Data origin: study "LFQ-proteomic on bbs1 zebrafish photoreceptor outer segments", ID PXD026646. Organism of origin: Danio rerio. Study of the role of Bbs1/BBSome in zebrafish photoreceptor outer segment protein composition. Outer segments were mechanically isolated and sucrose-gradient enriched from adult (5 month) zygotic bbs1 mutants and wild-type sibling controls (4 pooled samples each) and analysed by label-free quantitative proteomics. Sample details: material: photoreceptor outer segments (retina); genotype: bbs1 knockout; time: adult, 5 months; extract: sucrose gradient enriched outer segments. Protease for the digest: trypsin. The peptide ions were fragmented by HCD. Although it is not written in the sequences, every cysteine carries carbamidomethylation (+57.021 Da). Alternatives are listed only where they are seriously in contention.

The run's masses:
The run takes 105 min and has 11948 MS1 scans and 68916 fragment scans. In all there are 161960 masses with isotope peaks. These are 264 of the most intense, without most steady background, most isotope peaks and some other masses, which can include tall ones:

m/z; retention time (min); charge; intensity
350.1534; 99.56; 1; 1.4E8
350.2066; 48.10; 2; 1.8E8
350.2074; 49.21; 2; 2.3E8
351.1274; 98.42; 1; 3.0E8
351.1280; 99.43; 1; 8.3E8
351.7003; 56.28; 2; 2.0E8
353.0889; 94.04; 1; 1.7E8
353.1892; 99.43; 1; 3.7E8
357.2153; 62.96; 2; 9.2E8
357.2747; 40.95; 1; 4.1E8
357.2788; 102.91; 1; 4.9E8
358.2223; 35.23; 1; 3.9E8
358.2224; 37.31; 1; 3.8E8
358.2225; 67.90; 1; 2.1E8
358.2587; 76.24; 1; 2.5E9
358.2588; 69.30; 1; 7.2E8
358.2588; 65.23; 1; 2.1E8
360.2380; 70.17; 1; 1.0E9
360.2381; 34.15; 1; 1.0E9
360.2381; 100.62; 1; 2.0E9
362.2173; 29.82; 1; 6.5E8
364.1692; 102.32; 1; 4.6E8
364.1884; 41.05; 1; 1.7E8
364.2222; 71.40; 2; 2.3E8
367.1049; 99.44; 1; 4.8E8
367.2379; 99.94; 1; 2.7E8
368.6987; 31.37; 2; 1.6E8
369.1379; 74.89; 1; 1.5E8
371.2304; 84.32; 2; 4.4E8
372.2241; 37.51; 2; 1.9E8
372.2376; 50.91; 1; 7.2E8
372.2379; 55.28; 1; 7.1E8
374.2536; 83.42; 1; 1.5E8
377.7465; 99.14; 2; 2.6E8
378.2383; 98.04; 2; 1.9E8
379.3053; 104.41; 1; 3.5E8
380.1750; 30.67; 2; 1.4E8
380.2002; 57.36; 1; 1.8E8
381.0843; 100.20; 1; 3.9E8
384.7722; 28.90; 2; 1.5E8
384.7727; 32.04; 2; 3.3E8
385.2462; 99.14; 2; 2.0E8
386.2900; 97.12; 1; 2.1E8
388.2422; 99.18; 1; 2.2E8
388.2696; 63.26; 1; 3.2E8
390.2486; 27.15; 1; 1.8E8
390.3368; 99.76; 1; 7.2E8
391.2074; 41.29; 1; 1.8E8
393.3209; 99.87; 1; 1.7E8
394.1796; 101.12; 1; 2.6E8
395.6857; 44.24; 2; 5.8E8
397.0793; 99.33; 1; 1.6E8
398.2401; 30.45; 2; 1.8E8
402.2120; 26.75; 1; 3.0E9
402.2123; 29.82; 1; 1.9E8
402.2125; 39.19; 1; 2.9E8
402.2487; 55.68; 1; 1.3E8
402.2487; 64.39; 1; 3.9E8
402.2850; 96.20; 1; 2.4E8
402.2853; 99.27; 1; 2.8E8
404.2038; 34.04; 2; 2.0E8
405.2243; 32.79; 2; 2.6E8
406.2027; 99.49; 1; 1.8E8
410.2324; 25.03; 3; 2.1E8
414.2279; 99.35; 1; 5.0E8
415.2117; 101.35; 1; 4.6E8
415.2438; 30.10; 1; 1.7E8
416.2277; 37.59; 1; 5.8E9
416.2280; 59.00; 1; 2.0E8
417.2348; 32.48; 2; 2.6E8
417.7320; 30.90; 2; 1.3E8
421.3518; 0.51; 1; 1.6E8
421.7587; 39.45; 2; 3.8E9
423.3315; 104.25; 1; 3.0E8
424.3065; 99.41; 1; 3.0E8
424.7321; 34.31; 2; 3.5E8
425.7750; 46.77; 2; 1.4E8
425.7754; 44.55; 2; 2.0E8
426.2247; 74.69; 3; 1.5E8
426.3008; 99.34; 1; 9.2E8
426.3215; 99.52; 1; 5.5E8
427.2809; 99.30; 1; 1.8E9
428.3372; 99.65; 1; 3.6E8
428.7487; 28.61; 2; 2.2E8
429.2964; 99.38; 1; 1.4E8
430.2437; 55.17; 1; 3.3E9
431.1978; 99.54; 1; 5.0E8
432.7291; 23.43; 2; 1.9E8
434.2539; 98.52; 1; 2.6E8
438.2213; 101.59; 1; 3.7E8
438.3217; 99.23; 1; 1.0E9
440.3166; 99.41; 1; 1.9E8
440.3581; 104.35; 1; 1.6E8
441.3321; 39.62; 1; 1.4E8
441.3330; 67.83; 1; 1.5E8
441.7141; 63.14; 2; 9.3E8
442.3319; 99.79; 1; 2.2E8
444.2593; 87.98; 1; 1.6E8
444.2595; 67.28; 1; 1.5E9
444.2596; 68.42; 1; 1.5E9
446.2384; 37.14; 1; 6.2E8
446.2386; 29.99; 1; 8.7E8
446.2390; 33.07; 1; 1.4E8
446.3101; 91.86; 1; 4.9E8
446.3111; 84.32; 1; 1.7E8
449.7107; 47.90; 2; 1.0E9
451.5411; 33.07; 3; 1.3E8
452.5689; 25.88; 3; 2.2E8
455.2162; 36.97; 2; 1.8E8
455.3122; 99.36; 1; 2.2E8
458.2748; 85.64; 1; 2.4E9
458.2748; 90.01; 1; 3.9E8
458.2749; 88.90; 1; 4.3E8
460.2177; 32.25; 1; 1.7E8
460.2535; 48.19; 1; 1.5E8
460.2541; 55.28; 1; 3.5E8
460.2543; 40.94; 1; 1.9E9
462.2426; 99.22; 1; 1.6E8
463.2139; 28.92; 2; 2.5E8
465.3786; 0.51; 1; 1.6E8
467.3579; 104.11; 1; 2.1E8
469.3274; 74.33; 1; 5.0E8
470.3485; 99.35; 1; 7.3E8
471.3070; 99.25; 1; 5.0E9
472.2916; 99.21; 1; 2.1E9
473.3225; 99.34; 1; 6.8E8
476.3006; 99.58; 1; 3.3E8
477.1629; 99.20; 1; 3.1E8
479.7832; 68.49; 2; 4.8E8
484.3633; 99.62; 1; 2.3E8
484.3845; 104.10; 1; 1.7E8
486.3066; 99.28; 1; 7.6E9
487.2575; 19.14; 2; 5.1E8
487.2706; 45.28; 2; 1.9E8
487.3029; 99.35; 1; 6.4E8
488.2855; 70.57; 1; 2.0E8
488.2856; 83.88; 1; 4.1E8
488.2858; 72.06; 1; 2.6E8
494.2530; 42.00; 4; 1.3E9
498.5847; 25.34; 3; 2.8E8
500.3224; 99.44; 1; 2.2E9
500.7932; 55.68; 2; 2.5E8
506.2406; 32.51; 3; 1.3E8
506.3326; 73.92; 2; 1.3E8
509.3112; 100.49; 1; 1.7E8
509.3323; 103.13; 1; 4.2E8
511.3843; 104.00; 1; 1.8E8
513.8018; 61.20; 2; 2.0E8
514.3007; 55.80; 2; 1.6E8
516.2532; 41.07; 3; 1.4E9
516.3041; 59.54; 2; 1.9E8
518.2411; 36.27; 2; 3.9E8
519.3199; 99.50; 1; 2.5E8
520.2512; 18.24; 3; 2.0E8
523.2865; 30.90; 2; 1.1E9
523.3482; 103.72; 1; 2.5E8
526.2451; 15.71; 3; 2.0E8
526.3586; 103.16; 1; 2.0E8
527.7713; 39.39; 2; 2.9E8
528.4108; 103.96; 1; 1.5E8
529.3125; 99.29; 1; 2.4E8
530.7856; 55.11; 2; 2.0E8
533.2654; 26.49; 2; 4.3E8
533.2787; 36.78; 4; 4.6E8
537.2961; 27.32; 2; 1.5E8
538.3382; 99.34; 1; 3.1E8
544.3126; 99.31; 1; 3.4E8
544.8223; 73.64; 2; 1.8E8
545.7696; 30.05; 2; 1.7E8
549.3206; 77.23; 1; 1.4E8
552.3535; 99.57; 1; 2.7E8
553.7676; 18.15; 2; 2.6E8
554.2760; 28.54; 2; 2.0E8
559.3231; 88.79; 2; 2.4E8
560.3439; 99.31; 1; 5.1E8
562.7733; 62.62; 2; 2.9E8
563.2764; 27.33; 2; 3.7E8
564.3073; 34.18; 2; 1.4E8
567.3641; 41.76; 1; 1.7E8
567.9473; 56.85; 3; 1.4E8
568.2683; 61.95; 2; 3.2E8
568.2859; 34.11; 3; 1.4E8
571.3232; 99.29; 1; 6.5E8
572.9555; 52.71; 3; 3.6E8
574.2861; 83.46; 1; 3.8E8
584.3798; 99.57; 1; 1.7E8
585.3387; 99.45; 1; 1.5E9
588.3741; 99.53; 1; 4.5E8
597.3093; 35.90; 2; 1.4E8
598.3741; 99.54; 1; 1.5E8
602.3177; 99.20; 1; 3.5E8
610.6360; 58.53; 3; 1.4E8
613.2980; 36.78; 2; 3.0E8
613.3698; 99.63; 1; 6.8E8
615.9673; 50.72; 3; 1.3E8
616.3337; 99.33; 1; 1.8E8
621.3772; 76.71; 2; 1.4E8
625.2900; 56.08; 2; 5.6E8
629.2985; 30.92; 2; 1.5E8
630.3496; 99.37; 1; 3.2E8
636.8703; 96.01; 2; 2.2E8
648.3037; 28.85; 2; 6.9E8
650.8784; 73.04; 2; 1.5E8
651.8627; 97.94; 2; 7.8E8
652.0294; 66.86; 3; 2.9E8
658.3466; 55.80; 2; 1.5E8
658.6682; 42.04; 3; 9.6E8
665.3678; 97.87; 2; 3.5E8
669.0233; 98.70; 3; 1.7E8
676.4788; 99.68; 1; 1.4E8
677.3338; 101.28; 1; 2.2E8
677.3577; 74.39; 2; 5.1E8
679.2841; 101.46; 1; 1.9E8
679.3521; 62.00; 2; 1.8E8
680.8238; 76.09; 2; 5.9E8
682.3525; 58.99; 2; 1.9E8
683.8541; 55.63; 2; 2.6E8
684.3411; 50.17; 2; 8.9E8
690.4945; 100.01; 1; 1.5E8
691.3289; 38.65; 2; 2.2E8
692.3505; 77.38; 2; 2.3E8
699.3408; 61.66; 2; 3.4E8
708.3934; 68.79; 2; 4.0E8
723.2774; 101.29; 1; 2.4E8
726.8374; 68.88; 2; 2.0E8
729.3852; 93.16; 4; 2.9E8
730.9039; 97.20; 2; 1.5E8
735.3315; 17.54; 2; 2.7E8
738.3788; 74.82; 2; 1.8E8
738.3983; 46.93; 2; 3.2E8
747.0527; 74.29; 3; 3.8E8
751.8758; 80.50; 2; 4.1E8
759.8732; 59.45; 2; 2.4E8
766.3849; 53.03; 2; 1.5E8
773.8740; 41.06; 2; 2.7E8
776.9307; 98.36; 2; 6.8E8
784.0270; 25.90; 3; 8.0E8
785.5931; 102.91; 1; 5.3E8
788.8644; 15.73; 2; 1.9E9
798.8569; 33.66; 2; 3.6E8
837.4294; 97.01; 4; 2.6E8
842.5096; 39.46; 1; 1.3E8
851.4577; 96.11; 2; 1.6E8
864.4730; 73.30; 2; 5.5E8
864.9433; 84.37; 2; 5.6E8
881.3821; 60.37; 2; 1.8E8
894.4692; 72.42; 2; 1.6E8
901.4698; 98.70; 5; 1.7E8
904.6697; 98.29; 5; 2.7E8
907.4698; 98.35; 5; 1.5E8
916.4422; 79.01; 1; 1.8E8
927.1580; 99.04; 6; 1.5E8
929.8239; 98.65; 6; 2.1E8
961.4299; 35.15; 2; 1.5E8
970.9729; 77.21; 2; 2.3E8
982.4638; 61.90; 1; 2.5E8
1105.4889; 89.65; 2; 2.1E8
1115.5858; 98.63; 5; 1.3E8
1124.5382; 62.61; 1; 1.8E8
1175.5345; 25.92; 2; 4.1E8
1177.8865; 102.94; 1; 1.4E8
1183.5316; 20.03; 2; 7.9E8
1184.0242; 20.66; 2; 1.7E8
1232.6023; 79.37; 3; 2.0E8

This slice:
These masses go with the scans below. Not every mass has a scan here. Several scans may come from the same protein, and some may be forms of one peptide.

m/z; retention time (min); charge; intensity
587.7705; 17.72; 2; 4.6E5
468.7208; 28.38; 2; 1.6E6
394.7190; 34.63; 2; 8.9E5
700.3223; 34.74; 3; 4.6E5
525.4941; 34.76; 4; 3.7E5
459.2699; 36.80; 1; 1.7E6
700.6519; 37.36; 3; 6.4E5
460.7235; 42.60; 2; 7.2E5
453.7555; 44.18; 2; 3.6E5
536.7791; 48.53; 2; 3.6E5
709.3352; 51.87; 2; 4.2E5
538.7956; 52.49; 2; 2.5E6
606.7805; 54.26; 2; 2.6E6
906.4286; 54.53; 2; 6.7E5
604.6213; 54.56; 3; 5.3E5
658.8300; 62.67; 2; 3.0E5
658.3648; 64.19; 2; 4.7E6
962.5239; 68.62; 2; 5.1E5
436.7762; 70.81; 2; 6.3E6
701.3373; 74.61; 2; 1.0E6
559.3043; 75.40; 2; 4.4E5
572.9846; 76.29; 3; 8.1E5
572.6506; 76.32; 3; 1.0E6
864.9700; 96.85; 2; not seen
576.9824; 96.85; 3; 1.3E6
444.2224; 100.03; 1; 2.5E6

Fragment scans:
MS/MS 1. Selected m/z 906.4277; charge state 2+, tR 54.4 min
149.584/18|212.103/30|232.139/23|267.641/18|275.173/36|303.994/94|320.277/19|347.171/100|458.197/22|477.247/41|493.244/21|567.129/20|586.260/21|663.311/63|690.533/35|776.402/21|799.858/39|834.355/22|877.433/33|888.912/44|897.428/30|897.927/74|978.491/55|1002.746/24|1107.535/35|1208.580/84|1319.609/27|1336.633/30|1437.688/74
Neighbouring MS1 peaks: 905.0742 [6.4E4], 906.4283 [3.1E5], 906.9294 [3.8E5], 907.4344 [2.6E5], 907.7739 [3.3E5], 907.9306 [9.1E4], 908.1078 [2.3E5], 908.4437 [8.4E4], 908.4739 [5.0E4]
Best match: GPGYTQTETTLGEAMQK [99%]
Assigned peaks: b3 (212.103); y2 (275.173); b5-H2O (458.197); y4 (477.247); b6-H2O (586.260); y6 (663.311); y7 (776.402); b8 (834.355); y8 (877.433); parent-H2O²⁺ (897.428); y9 (978.491); y10 (1107.535); y11 (1208.580); y12-NH3 (1319.609); y12 (1336.633); y13 (1437.688)

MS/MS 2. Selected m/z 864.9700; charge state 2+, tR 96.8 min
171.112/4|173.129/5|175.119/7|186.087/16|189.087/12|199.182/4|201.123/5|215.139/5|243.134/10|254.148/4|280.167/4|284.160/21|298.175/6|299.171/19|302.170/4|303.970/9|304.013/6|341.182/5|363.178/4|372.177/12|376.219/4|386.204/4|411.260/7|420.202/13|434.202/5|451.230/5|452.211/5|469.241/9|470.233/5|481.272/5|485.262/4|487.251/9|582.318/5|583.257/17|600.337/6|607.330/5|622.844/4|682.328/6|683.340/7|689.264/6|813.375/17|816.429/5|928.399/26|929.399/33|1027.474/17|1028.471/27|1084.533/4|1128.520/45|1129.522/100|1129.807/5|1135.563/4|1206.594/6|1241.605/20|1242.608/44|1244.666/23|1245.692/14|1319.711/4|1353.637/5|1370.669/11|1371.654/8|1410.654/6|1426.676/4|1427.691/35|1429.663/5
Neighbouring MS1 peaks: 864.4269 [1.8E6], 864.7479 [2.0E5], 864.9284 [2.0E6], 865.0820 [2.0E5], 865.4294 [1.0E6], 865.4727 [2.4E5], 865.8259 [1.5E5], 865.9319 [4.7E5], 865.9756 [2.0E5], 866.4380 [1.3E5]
Best match: IEELPAFIGSFQHLK [90%]
Assigned peaks: a2 (215.139); b2 (243.134); b3 (372.177); b4 (485.262); b5 (582.318); y11²⁺ (622.844)
Further peaks fit a co-eluting peptide: TSIGQITVDMVYGGMR, 2+, precursor 864.43. Ions: y1 (175.119); b2 (189.087); b3 (302.170); y4 (420.202); b5 (487.251); b6 (600.337); y7 (813.375); y8 (928.399); y9 (1027.474); y10 (1128.520); y11 (1241.605); y13 (1426.676)

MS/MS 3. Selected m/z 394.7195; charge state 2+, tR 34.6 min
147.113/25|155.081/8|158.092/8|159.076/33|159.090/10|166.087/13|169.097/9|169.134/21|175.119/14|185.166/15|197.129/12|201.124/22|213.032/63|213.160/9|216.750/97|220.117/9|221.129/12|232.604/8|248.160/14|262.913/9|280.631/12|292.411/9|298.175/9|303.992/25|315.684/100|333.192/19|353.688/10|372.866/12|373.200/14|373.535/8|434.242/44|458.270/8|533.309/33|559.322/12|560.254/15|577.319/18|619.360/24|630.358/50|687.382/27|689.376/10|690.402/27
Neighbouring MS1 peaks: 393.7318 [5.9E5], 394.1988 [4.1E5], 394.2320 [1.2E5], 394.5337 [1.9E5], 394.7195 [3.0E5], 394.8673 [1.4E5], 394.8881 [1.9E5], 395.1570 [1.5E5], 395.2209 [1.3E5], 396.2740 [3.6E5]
Best match: TGPVTWK [99%]
Assigned peaks: y1 (147.113); b2 (159.076); imm. W (159.090); internal PVT (298.175); y5²⁺ (315.684); y2 (333.192); y3 (434.242); y4 (533.309); y5 (630.358); y6 (687.382)

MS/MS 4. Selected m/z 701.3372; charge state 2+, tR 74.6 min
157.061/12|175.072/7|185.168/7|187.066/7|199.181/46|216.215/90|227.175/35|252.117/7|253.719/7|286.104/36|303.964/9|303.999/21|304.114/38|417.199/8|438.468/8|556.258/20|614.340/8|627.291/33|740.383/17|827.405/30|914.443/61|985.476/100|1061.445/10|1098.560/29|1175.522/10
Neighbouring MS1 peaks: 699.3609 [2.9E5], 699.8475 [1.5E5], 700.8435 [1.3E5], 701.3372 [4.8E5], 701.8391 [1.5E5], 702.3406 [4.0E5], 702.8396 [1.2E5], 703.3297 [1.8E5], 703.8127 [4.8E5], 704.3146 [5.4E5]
Best match: SSEIASSIASYMR [99%]
Assigned peaks: b2-H2O (157.061); b2 (175.072); b3-H2O (286.104); b3 (304.114); b4 (417.199); y4 (556.258); y5 (627.291); y6 (740.383); y7 (827.405); y8 (914.443); y9 (985.476); y10 (1098.560)

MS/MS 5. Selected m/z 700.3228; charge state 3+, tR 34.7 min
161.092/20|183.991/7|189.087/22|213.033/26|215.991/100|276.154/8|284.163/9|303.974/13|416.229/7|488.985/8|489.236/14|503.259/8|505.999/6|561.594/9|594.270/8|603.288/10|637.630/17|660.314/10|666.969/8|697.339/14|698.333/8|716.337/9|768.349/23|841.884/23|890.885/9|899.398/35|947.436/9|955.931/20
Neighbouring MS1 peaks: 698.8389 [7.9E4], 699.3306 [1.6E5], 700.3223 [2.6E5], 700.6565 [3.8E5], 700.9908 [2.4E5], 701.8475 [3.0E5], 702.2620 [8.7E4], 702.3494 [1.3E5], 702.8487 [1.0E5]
Best match: TSLDFSENHNGSIGHSGPSR [90%]
Assigned peaks: a2 (161.092); b2 (189.087); b3-H2O (284.163); y4 (416.229); y5 (503.259); y12²⁺ (603.288); y18³⁺ (637.630); y13²⁺ (660.314); y7 (697.339); y15²⁺ (768.349); y16²⁺ (841.884); y17-NH3²⁺ (890.885); y17²⁺ (899.398); y18-NH3²⁺ (947.436); y18²⁺ (955.931)

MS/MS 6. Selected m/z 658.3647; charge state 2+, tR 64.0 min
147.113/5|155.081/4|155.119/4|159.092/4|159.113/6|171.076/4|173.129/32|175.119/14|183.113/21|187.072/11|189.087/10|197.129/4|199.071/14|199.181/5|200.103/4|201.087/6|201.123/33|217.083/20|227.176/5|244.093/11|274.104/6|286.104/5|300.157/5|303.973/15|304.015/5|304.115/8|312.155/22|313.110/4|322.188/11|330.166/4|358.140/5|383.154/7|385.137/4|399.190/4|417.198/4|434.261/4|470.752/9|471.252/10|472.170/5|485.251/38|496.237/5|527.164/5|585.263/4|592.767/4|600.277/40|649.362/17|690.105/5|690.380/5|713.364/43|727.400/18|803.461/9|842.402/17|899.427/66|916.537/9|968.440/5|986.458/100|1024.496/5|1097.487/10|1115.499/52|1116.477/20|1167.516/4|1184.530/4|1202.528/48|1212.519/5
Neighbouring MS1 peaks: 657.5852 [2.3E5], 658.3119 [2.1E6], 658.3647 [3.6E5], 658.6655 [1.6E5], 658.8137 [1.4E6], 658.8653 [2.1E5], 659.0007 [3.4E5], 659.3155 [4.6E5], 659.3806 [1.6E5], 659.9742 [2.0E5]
Best match: QAAEILQQLSSK [90%]
Assigned peaks: y1 (147.113); b2 (200.103); b4-NH3 (383.154); y4 (434.261); b5-NH3 (496.237); parent-H2O²⁺ (649.362); y6 (690.380); y7 (803.461)
Further peaks fit a co-eluting peptide: LSESGELDYFR, 2+, precursor 658.31. Ions: y1 (175.119); b2 (201.123); y2 (322.188); b3 (330.166); b4 (417.198); y3 (485.251); y4 (600.277); y5 (713.364); y6 (842.402); y7 (899.427); y8 (986.458); y9 (1115.499); y10 (1202.528)

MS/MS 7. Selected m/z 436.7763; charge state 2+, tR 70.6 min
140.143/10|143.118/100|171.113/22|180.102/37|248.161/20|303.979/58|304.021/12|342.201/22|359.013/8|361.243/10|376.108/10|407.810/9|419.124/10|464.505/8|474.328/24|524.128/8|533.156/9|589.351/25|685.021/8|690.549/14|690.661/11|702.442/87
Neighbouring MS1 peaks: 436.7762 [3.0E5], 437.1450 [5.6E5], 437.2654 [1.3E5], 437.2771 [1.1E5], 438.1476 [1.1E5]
Best match: AVLDILTK [99%]
Assigned peaks: a2 (143.118); b2 (171.113); y2 (248.161); internal LDI (342.201); y3 (361.243); y4 (474.328); y5 (589.351); y6 (702.442)

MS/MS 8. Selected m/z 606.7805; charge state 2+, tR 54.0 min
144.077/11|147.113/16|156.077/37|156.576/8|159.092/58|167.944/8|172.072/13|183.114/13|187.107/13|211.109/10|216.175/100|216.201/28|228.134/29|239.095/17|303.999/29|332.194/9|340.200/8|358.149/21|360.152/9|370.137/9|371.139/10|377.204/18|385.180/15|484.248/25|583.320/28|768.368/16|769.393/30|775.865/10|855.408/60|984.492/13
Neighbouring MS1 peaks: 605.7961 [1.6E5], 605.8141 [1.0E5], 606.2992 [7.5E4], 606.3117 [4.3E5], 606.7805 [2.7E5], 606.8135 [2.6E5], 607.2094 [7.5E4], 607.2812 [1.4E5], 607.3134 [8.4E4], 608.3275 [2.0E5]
Best match: NGWSYDITEK [99%]
Assigned peaks: a2 (144.077); y1 (147.113); imm. W (159.092); b2 (172.072); b3 (358.149); y3 (377.204); y6 (768.368); y7 (855.408)

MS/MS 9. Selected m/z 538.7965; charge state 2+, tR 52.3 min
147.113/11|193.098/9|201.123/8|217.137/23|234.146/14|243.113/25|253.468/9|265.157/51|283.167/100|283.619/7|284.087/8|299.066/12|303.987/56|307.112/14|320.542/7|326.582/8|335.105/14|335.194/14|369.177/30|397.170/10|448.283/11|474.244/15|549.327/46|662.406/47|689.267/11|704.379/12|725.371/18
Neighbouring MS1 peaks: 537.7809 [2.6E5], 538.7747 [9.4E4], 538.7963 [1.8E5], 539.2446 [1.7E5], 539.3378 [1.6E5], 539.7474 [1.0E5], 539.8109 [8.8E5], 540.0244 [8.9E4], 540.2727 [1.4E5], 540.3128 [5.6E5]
Best match: EGDIITLTSK [99%]
Assigned peaks: y1 (147.113); y2 (234.146); b3-H2O (284.087); y3 (335.194); b4-H2O (397.170); y4 (448.283); y5 (549.327); y6 (662.406)

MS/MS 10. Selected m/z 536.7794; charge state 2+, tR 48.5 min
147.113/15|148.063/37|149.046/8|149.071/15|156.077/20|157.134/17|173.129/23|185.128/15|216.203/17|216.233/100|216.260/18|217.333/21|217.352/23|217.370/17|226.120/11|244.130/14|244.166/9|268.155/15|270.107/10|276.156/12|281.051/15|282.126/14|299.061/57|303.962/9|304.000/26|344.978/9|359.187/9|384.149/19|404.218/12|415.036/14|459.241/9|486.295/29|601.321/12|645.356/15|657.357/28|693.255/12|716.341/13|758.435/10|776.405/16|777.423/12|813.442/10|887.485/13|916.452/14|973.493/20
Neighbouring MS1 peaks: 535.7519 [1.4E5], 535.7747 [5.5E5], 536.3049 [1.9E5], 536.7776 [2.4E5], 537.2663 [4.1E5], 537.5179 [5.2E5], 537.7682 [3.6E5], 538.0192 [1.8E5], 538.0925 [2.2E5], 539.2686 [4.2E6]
Best match: VGSLDDPLEK [99%]
Assigned peaks: y1 (147.113); b3-H2O (226.120); b3 (244.130); y2 (276.156); y4 (486.295); y5 (601.321); y6 (716.341); y8 (916.452); y9 (973.493)

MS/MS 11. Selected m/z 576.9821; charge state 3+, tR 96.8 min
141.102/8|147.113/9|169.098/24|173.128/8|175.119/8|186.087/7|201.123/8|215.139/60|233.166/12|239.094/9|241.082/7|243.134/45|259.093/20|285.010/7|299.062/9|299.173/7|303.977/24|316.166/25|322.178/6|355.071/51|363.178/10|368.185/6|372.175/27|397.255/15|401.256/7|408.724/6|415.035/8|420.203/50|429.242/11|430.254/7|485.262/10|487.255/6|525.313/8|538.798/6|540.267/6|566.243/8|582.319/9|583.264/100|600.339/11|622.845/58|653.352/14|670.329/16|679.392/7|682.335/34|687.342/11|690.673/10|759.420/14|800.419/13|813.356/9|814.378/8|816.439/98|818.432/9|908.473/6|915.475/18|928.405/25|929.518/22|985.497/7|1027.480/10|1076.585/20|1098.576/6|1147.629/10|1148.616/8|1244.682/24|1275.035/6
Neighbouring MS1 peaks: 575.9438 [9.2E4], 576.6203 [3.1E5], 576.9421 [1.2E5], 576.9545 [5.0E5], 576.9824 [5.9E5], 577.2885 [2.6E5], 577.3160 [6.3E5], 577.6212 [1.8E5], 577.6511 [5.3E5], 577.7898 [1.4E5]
Same neutral mass as scan 2, at another charge and at about the same time. Recurring here: scan 2's b2, b3, b4, b5 and y11²⁺.
Best match: IEELPAFIGSFQHLK [99%]
Assigned peaks: internal PA-CO (141.102); y1 (147.113); internal PA (169.098); a2 (215.139); internal EE-H2O (241.082); b2 (243.134); internal EE (259.093); internal PAF (316.166); b3 (372.175); y3 (397.255); y7²⁺ (408.724); b4 (485.262); y4 (525.313); y9²⁺ (538.798); b5 (582.319); y11²⁺ (622.845); b6 (653.352); y12²⁺ (679.392); y6 (759.420); b7 (800.419); y7 (816.439); y8 (929.518); y9 (1076.585); y10 (1147.629); y11 (1244.682)

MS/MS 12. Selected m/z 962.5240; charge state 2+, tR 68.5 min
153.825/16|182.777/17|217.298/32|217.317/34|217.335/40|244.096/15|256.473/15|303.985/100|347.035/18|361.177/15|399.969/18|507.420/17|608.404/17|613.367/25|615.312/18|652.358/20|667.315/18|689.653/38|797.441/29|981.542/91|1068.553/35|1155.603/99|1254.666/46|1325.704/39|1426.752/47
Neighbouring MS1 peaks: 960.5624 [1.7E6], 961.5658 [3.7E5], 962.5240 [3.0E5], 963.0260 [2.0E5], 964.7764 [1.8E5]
Best match: VLDGLTAVSSPSPSPQLGAK [90%]
Assigned peaks: y6 (613.367); b7-H2O (652.358); y8 (797.441); y10 (981.542); y11 (1068.553); y12 (1155.603); y13 (1254.666); y14 (1325.704); y15 (1426.752)

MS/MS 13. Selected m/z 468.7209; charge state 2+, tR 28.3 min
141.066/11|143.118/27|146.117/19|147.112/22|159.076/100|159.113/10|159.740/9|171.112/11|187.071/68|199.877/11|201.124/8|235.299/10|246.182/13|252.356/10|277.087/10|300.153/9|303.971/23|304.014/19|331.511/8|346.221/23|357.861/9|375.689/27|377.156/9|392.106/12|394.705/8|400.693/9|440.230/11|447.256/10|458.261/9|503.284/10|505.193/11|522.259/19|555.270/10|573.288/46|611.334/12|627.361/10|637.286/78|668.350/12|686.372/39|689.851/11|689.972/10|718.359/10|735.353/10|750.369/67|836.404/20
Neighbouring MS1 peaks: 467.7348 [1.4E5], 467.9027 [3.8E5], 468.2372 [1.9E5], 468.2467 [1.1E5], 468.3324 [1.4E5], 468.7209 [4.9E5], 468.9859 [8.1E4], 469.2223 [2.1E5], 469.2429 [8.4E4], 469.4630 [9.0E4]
Best match: DALDM[Oxidation]EVK [99%]
Assigned peaks: y1 (147.112); a2 (159.076); b2 (187.071); y2 (246.182); internal M[Oxidation]E (277.087); b3 (300.153); y6²⁺ (375.689); y4-CH4SO (458.261); internal LDM[Oxidation]E (505.193); y4 (522.259); y5-CH4SO (573.288); y5 (637.286); y6-CH4SO (686.372); y6 (750.369)

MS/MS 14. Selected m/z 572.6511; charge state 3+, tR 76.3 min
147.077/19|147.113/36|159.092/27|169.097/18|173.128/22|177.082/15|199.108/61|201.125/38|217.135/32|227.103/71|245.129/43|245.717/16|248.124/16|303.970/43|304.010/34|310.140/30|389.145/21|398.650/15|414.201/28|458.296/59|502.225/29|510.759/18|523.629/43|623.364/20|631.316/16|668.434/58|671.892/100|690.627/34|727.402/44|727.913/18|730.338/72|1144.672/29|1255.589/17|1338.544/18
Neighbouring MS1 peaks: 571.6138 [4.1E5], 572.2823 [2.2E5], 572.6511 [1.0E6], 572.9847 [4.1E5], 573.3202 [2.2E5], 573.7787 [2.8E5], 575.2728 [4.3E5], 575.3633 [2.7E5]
Best match: FPEPTPLEHPIPTLK [99%]
Assigned peaks: y1 (147.113); a2 (217.135); b2 (245.129); y4 (458.296); y14³⁺ (523.629); y11²⁺ (623.364); y6 (668.434); y12²⁺ (671.892); y13-H2O²⁺ (727.402); y10 (1144.672)

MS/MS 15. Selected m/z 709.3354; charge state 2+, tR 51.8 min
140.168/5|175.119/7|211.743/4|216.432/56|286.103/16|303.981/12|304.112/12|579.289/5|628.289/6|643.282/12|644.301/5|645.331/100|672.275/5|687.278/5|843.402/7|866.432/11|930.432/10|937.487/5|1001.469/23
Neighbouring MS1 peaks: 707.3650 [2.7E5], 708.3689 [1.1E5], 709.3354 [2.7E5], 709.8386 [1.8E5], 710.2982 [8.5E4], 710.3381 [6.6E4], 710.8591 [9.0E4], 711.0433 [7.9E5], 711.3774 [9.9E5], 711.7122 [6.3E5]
Compared with scan 4, the neutral mass is about 16.00 Da heavier. Shared peaks include that scan's b3. Moved by the same mass: scan 4's y5 to 643.282, y7 to 843.402, y8 to 930.432, y9 to 1001.469.
Best match: SSEIASSIASYM[Oxidation]R [99%]
Assigned peaks: y1 (175.119); b3-H2O (286.103); b3 (304.112); y5-CH4SO (579.289); y5 (643.282); y7 (843.402); y8-CH4SO (866.432); y8 (930.432); y9 (1001.469)

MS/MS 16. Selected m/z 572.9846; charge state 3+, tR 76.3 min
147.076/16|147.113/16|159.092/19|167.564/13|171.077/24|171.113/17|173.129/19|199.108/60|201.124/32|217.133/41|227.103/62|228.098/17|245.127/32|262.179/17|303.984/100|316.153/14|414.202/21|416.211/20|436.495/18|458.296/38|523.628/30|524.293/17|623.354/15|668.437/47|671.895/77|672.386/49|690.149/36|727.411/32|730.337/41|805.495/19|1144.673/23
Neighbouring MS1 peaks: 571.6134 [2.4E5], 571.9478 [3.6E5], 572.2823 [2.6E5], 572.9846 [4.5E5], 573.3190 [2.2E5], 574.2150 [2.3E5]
Best match: FPEPTPLEHPIPTLK as its M+1 isotope [99%]
Assigned peaks: y1 (147.113); a2 (217.133); b2 (245.127); y4 (458.296); y14³⁺ (523.628); y11²⁺ (623.354); y6 (668.437); y12²⁺ (671.895); y13-H2O²⁺ (727.411); y7 (805.495); y10 (1144.673)

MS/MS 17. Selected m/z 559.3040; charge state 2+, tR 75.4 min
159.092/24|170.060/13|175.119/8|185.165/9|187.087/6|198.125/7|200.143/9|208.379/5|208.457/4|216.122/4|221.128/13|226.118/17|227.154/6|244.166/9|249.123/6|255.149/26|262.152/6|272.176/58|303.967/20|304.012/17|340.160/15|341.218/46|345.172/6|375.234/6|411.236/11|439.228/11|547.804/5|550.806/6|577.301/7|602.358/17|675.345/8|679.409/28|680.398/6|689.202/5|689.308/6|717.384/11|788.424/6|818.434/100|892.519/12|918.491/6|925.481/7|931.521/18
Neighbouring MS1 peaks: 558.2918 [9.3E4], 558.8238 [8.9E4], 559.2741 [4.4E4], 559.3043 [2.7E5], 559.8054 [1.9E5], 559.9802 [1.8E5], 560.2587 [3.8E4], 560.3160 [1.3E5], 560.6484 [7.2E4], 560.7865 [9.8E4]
Best match: WITDNILSR [99%]
Assigned peaks: imm. W (159.092); y1 (175.119); y2 (262.152); a2 (272.176); internal NIL (341.218); y3 (375.234); y5 (602.358); y6 (717.384); y7 (818.434); b8-H2O (925.481); y8 (931.521)

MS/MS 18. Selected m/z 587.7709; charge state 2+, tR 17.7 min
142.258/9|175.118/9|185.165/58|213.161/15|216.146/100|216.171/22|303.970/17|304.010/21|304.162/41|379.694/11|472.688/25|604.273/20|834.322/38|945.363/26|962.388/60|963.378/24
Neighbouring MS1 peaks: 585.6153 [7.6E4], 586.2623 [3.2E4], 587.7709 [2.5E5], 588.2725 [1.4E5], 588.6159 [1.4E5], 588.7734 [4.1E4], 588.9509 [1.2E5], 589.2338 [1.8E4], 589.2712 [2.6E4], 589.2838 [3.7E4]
Best match: LVQDDNADER [99%]
Assigned peaks: y1 (175.118); a2 (185.165); b2 (213.161); y2 (304.162); y8-H2O²⁺ (472.688); y5 (604.273); y7 (834.322); y8-NH3 (945.363); y8 (962.388)

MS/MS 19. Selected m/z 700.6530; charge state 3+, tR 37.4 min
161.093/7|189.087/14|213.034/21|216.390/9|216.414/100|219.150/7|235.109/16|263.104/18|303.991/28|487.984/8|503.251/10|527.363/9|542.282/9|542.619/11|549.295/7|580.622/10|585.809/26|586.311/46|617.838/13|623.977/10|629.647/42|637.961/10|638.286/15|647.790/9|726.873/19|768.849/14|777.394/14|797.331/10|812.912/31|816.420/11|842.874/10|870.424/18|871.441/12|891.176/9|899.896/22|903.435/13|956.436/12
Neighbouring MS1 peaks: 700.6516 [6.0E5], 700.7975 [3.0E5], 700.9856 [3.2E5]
Compared with scan 5, this peptide measures about 0.99 Da heavier. The peaks in common include scan 5's b2 and y5. Moved by the same mass, divided by the ion's charge: scan 5's y15²⁺ to 768.849, y17²⁺ to 899.896, y18²⁺ to 956.436, y18³⁺ to 637.961.
Best match: TSLDFSENHN[Deamidated]GSIGHSGPSR [60%] or TSLDFSEN[Deamidated]HNGSIGHSGPSR [10%]
These differ only in where the modification sits.
Assigned peaks for the leading candidate: a2 (161.093); b2 (189.087); y5 (503.251); y18³⁺ (637.961); y15²⁺ (768.849); b16²⁺ (842.874); y17²⁺ (899.896); y18²⁺ (956.436)

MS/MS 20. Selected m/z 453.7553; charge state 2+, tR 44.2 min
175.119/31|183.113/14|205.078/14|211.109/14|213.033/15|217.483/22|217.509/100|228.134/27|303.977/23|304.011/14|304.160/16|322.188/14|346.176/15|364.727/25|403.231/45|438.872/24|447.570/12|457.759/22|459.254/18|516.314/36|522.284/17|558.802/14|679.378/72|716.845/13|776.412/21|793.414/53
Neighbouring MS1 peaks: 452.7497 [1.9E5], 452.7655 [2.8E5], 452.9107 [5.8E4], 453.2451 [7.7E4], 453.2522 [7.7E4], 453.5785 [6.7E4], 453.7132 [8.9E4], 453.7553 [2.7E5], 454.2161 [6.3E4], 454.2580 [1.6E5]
Best match: LNYLVER [99%]
Assigned peaks: y1 (175.119); b2-NH3 (211.109); b2 (228.134); y2 (304.160); y3 (403.231); y4 (516.314); y5 (679.378); y6 (793.414)

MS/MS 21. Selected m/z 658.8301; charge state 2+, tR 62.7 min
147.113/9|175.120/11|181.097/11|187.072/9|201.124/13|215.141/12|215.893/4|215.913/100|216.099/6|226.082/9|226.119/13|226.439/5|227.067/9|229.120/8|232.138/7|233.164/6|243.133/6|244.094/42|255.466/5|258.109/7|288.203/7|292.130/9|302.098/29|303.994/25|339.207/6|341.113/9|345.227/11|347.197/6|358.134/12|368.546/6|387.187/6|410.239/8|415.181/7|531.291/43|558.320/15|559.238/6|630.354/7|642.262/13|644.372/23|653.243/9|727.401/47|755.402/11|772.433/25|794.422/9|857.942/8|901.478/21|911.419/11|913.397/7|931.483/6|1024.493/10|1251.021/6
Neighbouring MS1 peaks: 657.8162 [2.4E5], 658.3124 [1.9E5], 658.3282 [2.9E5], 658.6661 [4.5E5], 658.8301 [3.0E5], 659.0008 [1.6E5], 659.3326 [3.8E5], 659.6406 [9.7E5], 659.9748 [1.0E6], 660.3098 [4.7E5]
Best match: ADDLEQIGELGR as its M+1 isotope [99%]
Assigned peaks: y1 (175.120); b2 (187.072); y2 (232.138); b3 (302.098); y3 (345.227); a4 (387.187); b4 (415.181); y5 (531.291); y6 (644.372); y7-NH3 (755.402); y7 (772.433); y8 (901.478)

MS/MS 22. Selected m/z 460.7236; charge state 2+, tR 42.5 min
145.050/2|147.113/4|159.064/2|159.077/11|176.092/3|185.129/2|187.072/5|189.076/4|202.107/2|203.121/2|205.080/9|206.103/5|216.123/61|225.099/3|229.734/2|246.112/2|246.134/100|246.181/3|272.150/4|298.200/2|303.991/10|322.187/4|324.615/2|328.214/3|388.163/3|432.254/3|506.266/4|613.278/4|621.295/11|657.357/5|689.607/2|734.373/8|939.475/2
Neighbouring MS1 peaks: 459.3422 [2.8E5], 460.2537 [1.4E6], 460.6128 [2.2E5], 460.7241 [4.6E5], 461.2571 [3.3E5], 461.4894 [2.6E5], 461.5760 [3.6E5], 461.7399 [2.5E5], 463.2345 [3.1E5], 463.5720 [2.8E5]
Against scan 13, the neutral mass is about 15.99 Da lighter. The peaks in common include scan 13's b2, y1 and y2. Moved by the same mass: that scan's y4 to 506.266, y5 to 621.295, y6 to 734.373.
Best match: DALDMEVK [99%]
Assigned peaks: y1 (147.113); a2 (159.077); b2 (187.072); y2 (246.181); y4 (506.266); y5 (621.295); y6 (734.373)

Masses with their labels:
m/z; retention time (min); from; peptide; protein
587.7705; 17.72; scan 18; LVQDDNADER; lactbl1b
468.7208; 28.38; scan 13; DALDM[Oxidation]EVK; sh3gl2a
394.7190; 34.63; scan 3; TGPVTWK; sco1
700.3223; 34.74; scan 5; TSLDFSENHNGSIGHSGPSR; sh3gl2a
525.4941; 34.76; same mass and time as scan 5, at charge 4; TSLDFSENHNGSIGHSGPSR; sh3gl2a
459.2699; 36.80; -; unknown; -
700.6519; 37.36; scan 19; TSLDFSENHN[Deamidated]GSIGHSGPSR (uncertain); sh3gl2a, if the peptide is right
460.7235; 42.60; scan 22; DALDMEVK; sh3gl2a
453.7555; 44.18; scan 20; LNYLVER; lactbl1b
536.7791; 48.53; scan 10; VGSLDDPLEK; lactbl1b
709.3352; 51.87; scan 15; SSEIASSIASYM[Oxidation]R; sco1
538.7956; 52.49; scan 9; EGDIITLTSK; sh3gl2a
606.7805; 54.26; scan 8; NGWSYDITEK; ndufs4
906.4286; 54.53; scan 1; GPGYTQTETTLGEAMQK; sh3gl2a
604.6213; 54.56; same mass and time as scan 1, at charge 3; GPGYTQTETTLGEAMQK; sh3gl2a
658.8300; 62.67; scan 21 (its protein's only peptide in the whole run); ADDLEQIGELGR as its M+1 isotope; map2k6 (rests on one peptide)
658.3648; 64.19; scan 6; QAAEILQQLSSK; sh3gl2a
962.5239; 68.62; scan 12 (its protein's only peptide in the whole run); VLDGLTAVSSPSPSPQLGAK; stxbp5a (rests on one peptide)
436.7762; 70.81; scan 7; AVLDILTK; sh3gl2a
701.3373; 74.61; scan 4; SSEIASSIASYMR; sco1
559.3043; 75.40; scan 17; WITDNILSR; lactbl1b
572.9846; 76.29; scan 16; FPEPTPLEHPIPTLK as its M+1 isotope; lactbl1b
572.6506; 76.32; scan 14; FPEPTPLEHPIPTLK; lactbl1b
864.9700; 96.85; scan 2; IEELPAFIGSFQHLK; lrrc57
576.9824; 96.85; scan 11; IEELPAFIGSFQHLK; lrrc57
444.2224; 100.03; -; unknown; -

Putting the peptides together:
- Scans 1, 5, 6, 7, 9, 13 and 22: 6 peptides of SH3 domain-containing GRB2-like 2a, endophilin A1 (sh3gl2a, Q803T6). These scans cover residues 46-53, 83-99, 129-136, 228-239, 261-280 and 308-317 of its 347 residues. Scan 19 may belong here too.
- Scans 3, 4 and 15: 2 peptides of Protein SCO1 homolog, mitochondrial (sco1, E7FD19). These scans cover residues 107-113 and 300-312 of its 318 residues.
- Scans 10, 14, 16, 17, 18 and 20: 5 peptides of Beta-lactamase-like 1 isoform X1 (lactbl1b, A0AC58GT62). These scans cover residues 119-128, 138-152, 232-241, 355-363 and 581-587 of its 653 residues.